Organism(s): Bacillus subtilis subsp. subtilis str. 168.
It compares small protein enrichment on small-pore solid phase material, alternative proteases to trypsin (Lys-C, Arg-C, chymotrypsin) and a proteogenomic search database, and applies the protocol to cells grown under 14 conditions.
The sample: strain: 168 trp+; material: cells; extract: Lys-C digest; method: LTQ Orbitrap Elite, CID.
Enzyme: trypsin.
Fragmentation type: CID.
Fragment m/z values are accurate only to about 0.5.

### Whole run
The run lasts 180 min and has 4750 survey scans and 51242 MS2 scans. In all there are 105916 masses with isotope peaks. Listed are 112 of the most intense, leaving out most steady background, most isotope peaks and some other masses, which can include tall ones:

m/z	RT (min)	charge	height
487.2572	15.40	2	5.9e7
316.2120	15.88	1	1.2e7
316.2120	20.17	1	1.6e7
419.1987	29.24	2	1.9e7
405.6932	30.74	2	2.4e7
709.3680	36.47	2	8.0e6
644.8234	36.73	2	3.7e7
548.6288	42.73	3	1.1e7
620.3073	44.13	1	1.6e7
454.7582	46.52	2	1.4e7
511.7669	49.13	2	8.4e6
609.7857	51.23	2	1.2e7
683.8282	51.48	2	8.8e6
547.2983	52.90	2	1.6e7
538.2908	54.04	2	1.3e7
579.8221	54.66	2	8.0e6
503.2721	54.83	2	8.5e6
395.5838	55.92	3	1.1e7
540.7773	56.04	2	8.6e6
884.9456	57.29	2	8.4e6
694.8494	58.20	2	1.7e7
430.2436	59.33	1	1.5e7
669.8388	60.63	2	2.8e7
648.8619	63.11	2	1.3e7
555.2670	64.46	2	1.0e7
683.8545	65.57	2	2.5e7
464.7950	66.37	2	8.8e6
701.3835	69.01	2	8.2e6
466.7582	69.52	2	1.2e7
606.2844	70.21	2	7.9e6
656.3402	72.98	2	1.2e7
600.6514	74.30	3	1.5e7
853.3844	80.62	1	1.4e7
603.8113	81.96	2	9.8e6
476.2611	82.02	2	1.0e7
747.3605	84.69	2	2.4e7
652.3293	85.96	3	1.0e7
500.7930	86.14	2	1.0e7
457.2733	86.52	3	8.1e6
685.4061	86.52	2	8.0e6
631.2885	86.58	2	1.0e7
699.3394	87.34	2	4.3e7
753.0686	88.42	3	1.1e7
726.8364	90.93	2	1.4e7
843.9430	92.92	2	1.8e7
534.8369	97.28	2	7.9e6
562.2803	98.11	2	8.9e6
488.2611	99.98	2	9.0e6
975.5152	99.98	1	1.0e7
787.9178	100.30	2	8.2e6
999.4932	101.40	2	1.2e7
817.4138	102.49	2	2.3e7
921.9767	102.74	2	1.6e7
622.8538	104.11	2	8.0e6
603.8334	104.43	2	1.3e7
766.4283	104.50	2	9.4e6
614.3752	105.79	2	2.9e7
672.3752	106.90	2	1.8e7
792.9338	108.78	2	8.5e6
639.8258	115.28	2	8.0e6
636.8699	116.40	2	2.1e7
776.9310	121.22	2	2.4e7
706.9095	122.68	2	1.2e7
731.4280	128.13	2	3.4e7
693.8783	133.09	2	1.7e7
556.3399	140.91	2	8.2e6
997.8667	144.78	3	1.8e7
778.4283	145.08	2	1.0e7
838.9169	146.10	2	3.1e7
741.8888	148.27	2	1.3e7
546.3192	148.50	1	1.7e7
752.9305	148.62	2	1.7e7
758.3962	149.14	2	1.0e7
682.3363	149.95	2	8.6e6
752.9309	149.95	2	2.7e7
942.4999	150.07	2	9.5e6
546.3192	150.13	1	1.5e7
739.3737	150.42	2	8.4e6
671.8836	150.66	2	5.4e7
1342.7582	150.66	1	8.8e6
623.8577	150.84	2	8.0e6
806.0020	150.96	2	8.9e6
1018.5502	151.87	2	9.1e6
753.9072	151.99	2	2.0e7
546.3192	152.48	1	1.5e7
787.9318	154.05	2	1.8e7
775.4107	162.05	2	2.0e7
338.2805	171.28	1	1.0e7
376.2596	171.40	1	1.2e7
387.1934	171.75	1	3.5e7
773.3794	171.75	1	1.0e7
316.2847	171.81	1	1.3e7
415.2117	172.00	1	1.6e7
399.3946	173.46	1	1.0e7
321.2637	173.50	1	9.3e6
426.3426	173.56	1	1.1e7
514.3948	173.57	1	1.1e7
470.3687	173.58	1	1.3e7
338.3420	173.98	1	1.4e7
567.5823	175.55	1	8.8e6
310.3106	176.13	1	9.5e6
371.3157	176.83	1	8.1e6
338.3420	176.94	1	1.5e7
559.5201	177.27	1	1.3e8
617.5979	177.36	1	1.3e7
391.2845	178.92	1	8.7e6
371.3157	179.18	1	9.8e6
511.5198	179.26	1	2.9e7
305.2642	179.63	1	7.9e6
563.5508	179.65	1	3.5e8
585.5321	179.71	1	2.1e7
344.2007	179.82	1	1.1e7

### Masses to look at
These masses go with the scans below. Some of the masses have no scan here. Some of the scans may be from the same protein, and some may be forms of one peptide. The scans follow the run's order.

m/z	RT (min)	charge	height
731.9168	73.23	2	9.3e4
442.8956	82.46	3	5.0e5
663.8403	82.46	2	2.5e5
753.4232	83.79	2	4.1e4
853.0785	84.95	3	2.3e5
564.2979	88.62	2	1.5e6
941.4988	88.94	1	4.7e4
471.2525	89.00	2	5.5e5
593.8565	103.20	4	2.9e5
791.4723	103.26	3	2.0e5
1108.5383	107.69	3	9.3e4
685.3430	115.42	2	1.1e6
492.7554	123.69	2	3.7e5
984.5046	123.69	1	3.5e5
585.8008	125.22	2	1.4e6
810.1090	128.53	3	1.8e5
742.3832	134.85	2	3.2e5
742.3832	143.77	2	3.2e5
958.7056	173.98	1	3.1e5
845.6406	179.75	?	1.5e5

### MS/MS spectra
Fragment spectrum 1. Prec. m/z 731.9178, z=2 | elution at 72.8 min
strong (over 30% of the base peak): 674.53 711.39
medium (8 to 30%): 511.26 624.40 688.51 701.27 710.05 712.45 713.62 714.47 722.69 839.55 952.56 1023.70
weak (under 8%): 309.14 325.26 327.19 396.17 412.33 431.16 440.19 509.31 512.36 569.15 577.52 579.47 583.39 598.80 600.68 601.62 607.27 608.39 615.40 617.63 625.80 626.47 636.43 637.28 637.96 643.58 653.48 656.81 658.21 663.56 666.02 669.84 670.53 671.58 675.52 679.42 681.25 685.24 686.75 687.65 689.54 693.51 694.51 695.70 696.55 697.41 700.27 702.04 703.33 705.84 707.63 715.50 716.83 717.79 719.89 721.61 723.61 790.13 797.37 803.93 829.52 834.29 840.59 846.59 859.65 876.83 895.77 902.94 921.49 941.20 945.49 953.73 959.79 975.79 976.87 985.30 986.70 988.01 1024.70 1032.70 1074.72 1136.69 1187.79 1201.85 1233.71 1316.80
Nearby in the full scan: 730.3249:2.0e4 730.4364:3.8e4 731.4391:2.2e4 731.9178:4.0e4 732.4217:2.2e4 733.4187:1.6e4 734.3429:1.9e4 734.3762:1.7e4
Interpreted peaks:
mz,ion
711.39,y6
839.55,y7
952.56,y8
1023.70,y9
674.53,y12++
327.19,b3
440.19,b4
511.26,b5
624.40,b6
1074.72,b10
1187.79,b11
1316.80,b12
693.51,y6-H2O
1233.71,y11-NH3
412.33,a4
722.69,precursor-H2O++
512.36,b5 M+1
712.45,y6 M+1
840.59,y7 M+1
953.73,y8 M+1
1024.70,y9 M+1
Peptide matches:
  DPNLAIKPPQLEK (99%)
Source protein: Probable 6-phospho-beta-glucosidase (licH, P46320)

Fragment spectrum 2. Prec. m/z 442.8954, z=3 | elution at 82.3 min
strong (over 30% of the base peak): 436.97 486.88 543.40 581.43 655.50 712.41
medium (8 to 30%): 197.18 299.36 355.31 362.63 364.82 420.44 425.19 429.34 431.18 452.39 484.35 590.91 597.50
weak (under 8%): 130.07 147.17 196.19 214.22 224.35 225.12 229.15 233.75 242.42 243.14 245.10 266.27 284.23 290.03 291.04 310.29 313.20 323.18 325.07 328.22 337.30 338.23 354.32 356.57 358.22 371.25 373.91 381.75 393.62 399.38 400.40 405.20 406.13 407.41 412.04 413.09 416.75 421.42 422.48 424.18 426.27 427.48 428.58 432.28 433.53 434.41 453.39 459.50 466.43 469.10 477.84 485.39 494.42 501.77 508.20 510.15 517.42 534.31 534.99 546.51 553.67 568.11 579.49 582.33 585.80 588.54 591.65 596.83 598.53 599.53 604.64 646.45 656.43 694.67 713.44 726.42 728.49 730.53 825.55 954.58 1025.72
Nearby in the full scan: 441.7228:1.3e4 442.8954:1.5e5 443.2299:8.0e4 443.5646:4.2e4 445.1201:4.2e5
Interpreted peaks:
mz,ion
284.23,y2
484.35,y4
597.50,y5
299.36,y5++
728.49,y6
364.82,y6++
429.34,y7++
543.40,y9++
362.63,y9+++
730.53,b6
420.44,y7-H2O++
452.39,b4-H2O
712.41,b6-H2O
214.22,a2
355.31,y3 or b3
486.88,y8++ or b8++
590.91,b10++ or y10-H2O++
436.97,precursor-H2O+++
485.39,y4 M+1
598.53,y5 M+1
Peptide matches:
  QILDEMLEAHK (99%)
Source protein: Probable 6-phospho-beta-glucosidase (licH, P46320)

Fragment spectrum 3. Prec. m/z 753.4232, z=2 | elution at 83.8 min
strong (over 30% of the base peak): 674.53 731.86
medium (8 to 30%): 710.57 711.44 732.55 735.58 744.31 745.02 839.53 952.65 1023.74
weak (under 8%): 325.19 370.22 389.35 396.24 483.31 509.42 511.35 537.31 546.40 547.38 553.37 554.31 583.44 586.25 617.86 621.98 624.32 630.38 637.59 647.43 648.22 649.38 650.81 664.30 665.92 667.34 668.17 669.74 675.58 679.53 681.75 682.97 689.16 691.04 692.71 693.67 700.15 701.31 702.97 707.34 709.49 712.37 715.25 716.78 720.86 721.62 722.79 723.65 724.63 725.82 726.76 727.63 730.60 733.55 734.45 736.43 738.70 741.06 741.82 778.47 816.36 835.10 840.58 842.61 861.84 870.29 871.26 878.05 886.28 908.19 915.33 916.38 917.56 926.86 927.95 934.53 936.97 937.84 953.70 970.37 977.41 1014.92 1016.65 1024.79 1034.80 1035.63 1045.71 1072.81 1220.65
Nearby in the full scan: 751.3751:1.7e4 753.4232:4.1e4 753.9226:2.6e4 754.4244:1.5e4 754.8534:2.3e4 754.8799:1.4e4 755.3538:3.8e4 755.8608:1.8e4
Compared with scan 1, the neutral mass is about 43.01 Da heavier. Shared peaks include that scan's y6, y7, y8, y9 and y12++. Moved by the same mass: scan 1's b3 to 370.22, b4 to 483.31, b5 to 554.31, b6 to 667.34.
Interpreted peaks:
mz,ion
711.44,y6
839.53,y7
952.65,y8
1023.74,y9
674.53,y12++
370.22,b3
483.31,b4
554.31,b5
667.34,b6
744.31,precursor-H2O++
668.17,b6 M+1
712.37,y6 M+1
840.58,y7 M+1
953.70,y8 M+1
1024.79,y9 M+1
Peptide matches:
  [+43.0058]-DPNLAIKPPQLEK (85%)
  other (15%)
Source protein: Probable 6-phospho-beta-glucosidase (licH, P46320)

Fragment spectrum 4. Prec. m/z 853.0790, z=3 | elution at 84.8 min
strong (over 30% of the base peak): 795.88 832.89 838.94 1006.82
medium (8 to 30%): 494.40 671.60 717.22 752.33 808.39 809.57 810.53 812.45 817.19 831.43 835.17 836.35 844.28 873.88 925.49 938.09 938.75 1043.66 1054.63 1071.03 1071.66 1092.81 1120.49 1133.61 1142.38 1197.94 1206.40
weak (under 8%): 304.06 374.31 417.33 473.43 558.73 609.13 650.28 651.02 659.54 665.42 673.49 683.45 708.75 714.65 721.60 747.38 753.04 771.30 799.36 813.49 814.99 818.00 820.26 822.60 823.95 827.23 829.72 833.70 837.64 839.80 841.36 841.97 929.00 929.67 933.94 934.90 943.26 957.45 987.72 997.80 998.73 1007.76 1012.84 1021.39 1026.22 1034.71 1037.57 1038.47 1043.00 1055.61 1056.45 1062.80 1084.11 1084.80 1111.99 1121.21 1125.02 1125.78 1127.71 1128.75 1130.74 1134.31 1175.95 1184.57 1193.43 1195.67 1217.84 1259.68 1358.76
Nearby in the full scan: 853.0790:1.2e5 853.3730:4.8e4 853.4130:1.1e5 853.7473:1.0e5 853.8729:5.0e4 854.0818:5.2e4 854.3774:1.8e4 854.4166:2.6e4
Interpreted peaks:
mz,ion
374.31,y3
473.43,y4
494.40,y9++
717.22,y13++
817.19,y15++
873.88,y16++
938.09,y17++
1006.82,y18++
671.60,y18+++
1071.03,y19++
1127.71,y20++
795.88,y21+++
304.06,b2
925.49,b7
1054.63,b8
1043.00,b18++
1092.81,b19++
1142.38,b20++
1206.40,b21++
752.33,y14++ or y20+++
812.45,b6 or y7-NH3
1055.61,b8 M+1
Peptide matches:
  [+43.0058]-EMLEHELEASQTEGTRAEVVQK (85%)
  other (15%)
Source protein: Probable 6-phospho-beta-glucosidase (licH, P46320)

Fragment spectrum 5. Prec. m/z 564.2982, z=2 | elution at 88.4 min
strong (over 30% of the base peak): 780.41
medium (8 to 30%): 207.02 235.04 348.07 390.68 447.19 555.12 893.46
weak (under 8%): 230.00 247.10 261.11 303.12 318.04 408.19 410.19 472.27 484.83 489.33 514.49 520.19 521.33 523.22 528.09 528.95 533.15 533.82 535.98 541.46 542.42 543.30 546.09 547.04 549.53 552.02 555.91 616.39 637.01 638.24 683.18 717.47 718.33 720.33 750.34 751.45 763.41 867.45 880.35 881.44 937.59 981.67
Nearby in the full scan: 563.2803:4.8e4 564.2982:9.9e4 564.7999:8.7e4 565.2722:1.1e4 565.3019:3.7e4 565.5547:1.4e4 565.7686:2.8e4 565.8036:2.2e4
Interpreted peaks:
mz,ion
408.19,y3
780.41,y6
390.68,y6++
893.46,y7
447.19,y7++
528.95,y8++
235.04,b2
348.07,b3
720.33,b6
867.45,b7
207.02,a2
Peptide matches:
  AYLPQFFNK (99%)
Source protein: Probable 6-phospho-beta-glucosidase (licH, P46320)

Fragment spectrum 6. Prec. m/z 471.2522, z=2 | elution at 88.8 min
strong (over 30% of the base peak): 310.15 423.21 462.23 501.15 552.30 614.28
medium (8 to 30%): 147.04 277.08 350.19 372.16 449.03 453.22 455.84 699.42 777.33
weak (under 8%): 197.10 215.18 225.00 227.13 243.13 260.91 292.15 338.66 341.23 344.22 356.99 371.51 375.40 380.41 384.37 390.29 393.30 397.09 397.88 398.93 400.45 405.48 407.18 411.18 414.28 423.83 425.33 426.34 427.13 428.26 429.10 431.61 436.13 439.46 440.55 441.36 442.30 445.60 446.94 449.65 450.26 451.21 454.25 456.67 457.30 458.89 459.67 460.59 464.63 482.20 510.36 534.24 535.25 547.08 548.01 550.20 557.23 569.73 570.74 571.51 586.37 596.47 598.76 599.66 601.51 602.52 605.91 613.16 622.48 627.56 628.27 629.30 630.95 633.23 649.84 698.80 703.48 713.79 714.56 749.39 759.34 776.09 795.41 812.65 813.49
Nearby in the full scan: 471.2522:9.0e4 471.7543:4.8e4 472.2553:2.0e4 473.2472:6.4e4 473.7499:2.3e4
Interpreted peaks:
mz,ion
147.04,y1
310.15,y2
423.21,y3
552.30,y4
277.08,y4++
699.42,y5
350.19,y5++
243.13,b2
390.29,b3
292.15,y2-H2O
534.24,y4-H2O
372.16,b3-H2O
501.15,b4-H2O
614.28,b5-H2O
777.33,b6-H2O
462.23,precursor-H2O++
Peptide matches:
  ELFELYK (99%)
Source protein: Probable 6-phospho-beta-glucosidase (licH, P46320)

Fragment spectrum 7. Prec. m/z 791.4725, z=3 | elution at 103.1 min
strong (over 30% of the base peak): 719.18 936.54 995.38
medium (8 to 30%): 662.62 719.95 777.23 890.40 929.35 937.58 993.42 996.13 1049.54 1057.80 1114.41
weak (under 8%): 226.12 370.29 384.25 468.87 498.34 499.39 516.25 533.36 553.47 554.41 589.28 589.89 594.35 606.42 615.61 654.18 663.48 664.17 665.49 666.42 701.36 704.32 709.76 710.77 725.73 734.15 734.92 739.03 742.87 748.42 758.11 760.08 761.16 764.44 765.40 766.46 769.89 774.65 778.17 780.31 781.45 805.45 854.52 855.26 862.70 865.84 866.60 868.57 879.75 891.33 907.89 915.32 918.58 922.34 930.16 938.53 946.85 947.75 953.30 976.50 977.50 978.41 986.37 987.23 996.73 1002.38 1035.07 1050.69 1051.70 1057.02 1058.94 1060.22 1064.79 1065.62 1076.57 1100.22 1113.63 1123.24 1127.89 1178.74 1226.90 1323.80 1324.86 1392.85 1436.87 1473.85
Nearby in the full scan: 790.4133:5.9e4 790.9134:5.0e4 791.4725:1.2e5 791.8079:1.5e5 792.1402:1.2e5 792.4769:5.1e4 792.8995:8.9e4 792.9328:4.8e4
Interpreted peaks:
mz,ion
1323.80,y12
1436.87,y13
719.18,y13++
854.52,y16++
890.40,y17++
995.38,y19++
384.25,b4
594.35,b6
665.49,b7
764.44,b8
936.54,b10
1049.54,b11
929.35,b19++
993.42,b20++
1113.63,b22++
662.62,y12++ or b20+++
666.42,b7 M+1
765.40,b8 M+1
937.58,b10 M+1
1050.69,b11 M+1
1324.86,y12 M+1
Peptide matches:
  TGPKPIAVGDLPVSVRGLVQQIK (99%)
Source protein: Probable 6-phospho-beta-glucosidase (licH, P46320)

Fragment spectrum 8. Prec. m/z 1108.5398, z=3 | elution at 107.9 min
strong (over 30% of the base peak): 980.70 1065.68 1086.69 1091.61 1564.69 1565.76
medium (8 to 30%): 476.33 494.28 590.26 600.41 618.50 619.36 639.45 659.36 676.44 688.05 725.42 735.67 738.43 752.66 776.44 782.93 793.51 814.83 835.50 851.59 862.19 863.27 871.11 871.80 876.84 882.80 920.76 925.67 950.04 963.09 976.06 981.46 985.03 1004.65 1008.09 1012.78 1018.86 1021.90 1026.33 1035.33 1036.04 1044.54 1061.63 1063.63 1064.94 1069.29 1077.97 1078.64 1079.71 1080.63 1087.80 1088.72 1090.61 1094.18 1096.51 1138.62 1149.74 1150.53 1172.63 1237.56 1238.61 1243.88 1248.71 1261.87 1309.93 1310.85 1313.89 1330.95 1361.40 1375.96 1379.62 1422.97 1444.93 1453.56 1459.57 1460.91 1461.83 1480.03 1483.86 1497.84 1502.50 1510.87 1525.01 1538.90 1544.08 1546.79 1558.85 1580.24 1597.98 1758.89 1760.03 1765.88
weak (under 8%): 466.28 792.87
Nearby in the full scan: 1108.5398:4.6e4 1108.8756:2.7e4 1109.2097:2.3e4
Interpreted peaks:
mz,ion
752.66,y6
851.59,y7
980.70,y8
1079.71,y9
1237.56,y11
1564.69,y14
1096.51,y21++
494.28,b4
688.05,b13++
1558.85,b15
1061.63,y9-H2O
1546.79,y14-H2O
476.33,b4-H2O
466.28,a4
1080.63,y9 M+1
1565.76,y14 M+1
Peptide matches:
  HDIQPVNTINNGAIASIPDDSAVEVNC[+57.0215]VMTK with an M+1 precursor (50%)
  HDIQPVNTINN[+0.9840]GAIASIPDDSAVEVNC[+57.0215]VMTK (35%)
  other (15%)
Source protein: Probable 6-phospho-beta-glucosidase (licH, P46320)

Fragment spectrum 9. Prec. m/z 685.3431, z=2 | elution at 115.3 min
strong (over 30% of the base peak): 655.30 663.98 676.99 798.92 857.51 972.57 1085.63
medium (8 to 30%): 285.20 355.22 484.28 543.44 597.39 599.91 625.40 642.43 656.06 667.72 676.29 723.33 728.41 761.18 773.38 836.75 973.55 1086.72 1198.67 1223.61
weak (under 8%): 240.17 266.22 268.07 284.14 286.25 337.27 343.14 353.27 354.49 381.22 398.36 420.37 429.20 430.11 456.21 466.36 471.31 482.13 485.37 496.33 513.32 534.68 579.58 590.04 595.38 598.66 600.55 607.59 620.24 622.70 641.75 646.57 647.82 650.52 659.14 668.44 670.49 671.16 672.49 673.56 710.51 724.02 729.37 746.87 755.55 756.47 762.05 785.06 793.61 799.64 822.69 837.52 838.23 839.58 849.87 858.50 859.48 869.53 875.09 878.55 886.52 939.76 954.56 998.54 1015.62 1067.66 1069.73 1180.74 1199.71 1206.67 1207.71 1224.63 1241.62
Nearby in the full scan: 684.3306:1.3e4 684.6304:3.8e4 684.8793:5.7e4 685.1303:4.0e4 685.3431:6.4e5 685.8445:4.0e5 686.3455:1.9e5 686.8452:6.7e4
Against scan 2, the neutral mass is about 43.01 Da heavier. The peaks in common include that scan's y2, y4, y5, y6 and y9++. Shifted by that mass: that scan's b6 to 773.38.
Interpreted peaks:
mz,ion
284.14,y2
355.22,y3
484.28,y4
597.39,y5
728.41,y6
857.51,y7
972.57,y8
1085.63,y9
543.44,y9++
1198.67,y10
599.91,y10++
285.20,b2
398.36,b3
513.32,b4
642.43,b5
773.38,b6
886.52,b7
1015.62,b8
1223.61,b10
266.22,y2-H2O
337.27,y3-H2O
466.36,y4-H2O
954.56,y8-H2O
1067.66,y9-H2O
1180.74,y10-H2O
381.22,b3-NH3
496.33,b4-NH3
625.40,b5-NH3
869.53,b7-NH3
998.54,b8-NH3
1206.67,b10-NH3
676.29,precursor-H2O++
729.37,y6 M+1
973.55,y8 M+1
1086.72,y9 M+1
1199.71,y10 M+1
1207.71,b10-NH3 M+1
1224.63,b10 M+1
Peptide matches:
  [+43.0058]-QILDEMLEAHK (90%)
Source protein: Probable 6-phospho-beta-glucosidase (licH, P46320)

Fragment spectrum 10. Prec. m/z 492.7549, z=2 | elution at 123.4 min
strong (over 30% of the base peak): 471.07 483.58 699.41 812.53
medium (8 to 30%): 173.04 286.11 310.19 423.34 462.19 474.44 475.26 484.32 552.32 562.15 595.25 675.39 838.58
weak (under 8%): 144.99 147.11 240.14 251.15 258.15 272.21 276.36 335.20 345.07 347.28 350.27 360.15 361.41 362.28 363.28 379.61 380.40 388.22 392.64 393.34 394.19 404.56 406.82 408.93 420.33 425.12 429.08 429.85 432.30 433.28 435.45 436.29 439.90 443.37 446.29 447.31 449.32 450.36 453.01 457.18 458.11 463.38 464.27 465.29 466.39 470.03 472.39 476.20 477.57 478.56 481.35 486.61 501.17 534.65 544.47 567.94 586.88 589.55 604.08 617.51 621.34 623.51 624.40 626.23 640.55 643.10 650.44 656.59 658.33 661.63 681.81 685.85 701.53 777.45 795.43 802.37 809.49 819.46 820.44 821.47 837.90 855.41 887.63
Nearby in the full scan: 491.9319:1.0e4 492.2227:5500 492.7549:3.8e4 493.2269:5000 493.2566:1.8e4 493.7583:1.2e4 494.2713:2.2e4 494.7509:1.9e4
Against scan 6, this peptide measures about 43.01 Da heavier. Recurring here: that scan's y1, y2, y3, y4 and y5. Moved by the same mass: that scan's b2 to 286.11, b3 to 433.28.
Interpreted peaks:
mz,ion
147.11,y1
310.19,y2
423.34,y3
552.32,y4
699.41,y5
812.53,y6
173.04,b1
286.11,b2
433.28,b3
562.15,b4
675.39,b5
838.58,b6
795.43,y6-NH3
258.15,a2
483.58,precursor-H2O++
Peptide matches:
  [+43.0058]-ELFELYK (90%)
Source protein: Probable 6-phospho-beta-glucosidase (licH, P46320)

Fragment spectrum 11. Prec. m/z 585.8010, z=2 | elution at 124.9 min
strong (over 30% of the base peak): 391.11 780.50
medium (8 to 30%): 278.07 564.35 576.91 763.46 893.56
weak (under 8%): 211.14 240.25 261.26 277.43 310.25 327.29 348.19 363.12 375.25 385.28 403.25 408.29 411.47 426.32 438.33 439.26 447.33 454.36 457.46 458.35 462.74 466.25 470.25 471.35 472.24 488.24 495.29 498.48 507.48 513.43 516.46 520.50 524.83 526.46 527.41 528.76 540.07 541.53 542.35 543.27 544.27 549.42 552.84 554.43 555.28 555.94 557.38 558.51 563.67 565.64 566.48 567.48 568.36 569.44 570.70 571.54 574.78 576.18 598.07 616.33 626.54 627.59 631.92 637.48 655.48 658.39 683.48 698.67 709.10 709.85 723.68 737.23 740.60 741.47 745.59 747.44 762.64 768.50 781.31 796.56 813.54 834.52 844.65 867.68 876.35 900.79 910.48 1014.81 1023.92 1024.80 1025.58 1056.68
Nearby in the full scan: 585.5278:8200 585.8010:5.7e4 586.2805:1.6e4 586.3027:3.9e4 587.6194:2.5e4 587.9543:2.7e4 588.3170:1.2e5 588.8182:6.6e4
Against scan 5, this peptide measures about 43.01 Da heavier. Recurring here: scan 5's y3, y6 and y7. Shifted by that mass: scan 5's b2 to 278.07, b3 to 391.11, b6 to 763.46, b7 to 910.48.
Interpreted peaks:
mz,ion
261.26,y2
408.29,y3
555.28,y4
780.50,y6
893.56,y7
278.07,b2
391.11,b3
763.46,b6
910.48,b7
363.12,a3
576.91,precursor-H2O++
781.31,y6 M+1
Peptide matches:
  [+43.0058]-AYLPQFFNK (85%)
  other (15%)
Source protein: Probable 6-phospho-beta-glucosidase (licH, P46320)

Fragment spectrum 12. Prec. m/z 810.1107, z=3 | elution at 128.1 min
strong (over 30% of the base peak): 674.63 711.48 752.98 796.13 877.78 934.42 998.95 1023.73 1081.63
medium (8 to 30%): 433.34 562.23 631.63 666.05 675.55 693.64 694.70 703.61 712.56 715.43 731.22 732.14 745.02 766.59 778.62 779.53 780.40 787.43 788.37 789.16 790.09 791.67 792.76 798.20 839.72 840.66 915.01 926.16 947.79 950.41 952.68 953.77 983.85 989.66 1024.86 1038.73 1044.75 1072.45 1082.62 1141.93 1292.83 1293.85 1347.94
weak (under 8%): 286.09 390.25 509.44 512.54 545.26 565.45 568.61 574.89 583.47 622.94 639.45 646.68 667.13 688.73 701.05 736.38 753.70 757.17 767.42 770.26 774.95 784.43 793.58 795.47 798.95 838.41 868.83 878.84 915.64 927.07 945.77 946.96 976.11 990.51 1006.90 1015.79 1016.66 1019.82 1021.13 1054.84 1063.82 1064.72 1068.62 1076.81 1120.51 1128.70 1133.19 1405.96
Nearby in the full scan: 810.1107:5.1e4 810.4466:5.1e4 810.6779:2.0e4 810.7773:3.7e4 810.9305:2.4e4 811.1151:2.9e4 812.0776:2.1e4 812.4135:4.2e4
Relative to scan 3, this peptide measures about 922.48 Da heavier. Shared peaks include scan 3's y6, y7, y8, y9 and y12++. Shifted by that mass: scan 3's b3 to 1292.83 (b10 here).
Interpreted peaks:
mz,ion
711.48,y6
839.72,y7
952.68,y8
1023.73,y9
512.54,y9++
1347.94,y12
674.63,y12++
732.14,y13++
796.13,y14++
877.78,y15++
934.42,y16++
998.95,y17++
1072.45,y18++
715.43,y18+++
1128.70,y19++
752.98,y19+++
433.34,b3
562.23,b4
838.41,b6
1081.63,b8
1292.83,b10
703.61,b11++
795.47,b13++
1141.93,b19++
989.66,y17-H2O++
947.79,b16-H2O++
712.56,y6 M+1
840.66,y7 M+1
953.77,y8 M+1
1024.86,y9 M+1
1082.62,b8 M+1
1293.85,b10 M+1
Peptide matches:
  [+43.0058]-ELFELYKDPNLAIKPPQLEK (90%)
Source protein: Probable 6-phospho-beta-glucosidase (licH, P46320)

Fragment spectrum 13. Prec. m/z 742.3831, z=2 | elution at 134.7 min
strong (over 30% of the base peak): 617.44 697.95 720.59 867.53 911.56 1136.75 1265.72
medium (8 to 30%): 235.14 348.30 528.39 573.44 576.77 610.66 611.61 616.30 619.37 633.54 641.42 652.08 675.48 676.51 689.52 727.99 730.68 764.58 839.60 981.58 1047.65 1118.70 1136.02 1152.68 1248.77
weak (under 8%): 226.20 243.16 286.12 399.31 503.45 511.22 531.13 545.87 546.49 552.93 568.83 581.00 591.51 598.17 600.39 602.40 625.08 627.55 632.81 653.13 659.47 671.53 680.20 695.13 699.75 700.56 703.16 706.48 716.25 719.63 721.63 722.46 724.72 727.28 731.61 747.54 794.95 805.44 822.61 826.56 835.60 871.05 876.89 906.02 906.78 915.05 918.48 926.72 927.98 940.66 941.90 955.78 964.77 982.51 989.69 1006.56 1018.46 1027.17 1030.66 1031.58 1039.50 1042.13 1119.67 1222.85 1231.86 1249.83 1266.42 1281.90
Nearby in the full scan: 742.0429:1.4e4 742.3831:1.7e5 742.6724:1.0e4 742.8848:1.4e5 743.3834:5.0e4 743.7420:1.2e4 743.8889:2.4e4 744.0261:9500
Against scan 5, this peptide measures about 356.17 Da heavier. Shared peaks include scan 5's b2, b3, b6 and b7. Shifted by that mass: scan 5's y3 to 764.58 (y6 here), y6 to 1136.75 (y9 here).
Interpreted peaks:
mz,ion
503.45,y4
617.44,y5
764.58,y6
911.56,y7
1136.75,y9
235.14,b2
348.30,b3
573.44,b5
720.59,b6
867.53,b7
981.58,b8
1152.68,b9
1265.72,b10
633.54,b10++
600.39,y5-NH3
747.54,y6-NH3
1118.70,y9-H2O
1248.77,b10-NH3
697.95,b11++ or y11-H2O++
721.63,b6 M+1
982.51,b8 M+1
Peptide matches:
  AYLPQFFNK[+43.0058]IEA (90%)
Source protein: Probable 6-phospho-beta-glucosidase (licH, P46320)

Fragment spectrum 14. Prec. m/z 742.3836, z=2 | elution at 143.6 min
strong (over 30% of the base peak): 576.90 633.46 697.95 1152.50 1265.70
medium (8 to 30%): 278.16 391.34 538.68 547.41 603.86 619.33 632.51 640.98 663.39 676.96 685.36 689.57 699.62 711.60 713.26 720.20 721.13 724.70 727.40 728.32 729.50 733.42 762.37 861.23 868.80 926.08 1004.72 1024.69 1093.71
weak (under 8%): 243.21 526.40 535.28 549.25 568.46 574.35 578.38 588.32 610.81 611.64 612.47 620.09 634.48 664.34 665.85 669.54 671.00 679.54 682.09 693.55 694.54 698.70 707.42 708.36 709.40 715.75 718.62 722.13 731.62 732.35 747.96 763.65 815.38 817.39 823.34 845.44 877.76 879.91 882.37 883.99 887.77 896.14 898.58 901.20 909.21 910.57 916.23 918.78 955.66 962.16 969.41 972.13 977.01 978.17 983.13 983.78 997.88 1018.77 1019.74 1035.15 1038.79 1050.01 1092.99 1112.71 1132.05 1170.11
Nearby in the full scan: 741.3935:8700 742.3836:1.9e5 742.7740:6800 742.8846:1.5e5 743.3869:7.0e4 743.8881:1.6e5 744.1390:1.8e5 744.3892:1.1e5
The same precursor as scan 13, but 9 min later. A modification may sit on another residue here, which would move the fragments between the two sites. Recurring here: that scan's b9, b10 and b10++.
Interpreted peaks:
mz,ion
574.35,y5
1093.71,y9
547.41,y9++
603.86,y10++
685.36,y11++
278.16,b2
391.34,b3
910.57,b7
1024.69,b8
1152.50,b9
576.90,b9++
1265.70,b10
633.46,b10++
697.95,b11++
588.32,a5
733.42,precursor-H2O++
Peptide matches:
  [+43.0058]-AYLPQFFNKIEA (90%)
Source protein: Probable 6-phospho-beta-glucosidase (licH, P46320)

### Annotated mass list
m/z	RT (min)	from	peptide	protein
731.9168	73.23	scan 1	DPNLAIKPPQLEK	licH
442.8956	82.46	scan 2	QILDEMLEAHK	licH
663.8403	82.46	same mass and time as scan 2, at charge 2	QILDEMLEAHK	licH
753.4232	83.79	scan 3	[+43.0058]-DPNLAIKPPQLEK	licH
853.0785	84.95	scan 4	[+43.0058]-EMLEHELEASQTEGTRAEVVQK	licH
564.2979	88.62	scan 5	AYLPQFFNK	licH
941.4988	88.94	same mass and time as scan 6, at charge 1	ELFELYK	licH
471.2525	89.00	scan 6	ELFELYK	licH
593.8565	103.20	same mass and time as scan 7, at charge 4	TGPKPIAVGDLPVSVRGLVQQIK	licH
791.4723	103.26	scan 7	TGPKPIAVGDLPVSVRGLVQQIK	licH
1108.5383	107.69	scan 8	HDIQPVNTINNGAIASIPDDSAVEVNC[+57.0215]VMTK with an M+1 precursor (modification uncertain)	licH
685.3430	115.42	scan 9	[+43.0058]-QILDEMLEAHK	licH
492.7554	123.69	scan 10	[+43.0058]-ELFELYK	licH
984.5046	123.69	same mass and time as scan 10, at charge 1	[+43.0058]-ELFELYK	licH
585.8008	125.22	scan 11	[+43.0058]-AYLPQFFNK	licH
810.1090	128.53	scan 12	[+43.0058]-ELFELYKDPNLAIKPPQLEK	licH
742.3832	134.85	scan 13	AYLPQFFNK[+43.0058]IEA	licH
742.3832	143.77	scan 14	[+43.0058]-AYLPQFFNKIEA	licH
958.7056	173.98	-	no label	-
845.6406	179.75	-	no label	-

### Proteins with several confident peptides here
- Scans 1, 2, 3, 4, 5, 6, 7, 8, 9, 10, 11, 12, 13 and 14: 9 peptides of Probable 6-phospho-beta-glucosidase (licH, P46320). These scans cover residues 265-286, 290-309, 331-384 and 420-442 of its 442 residues.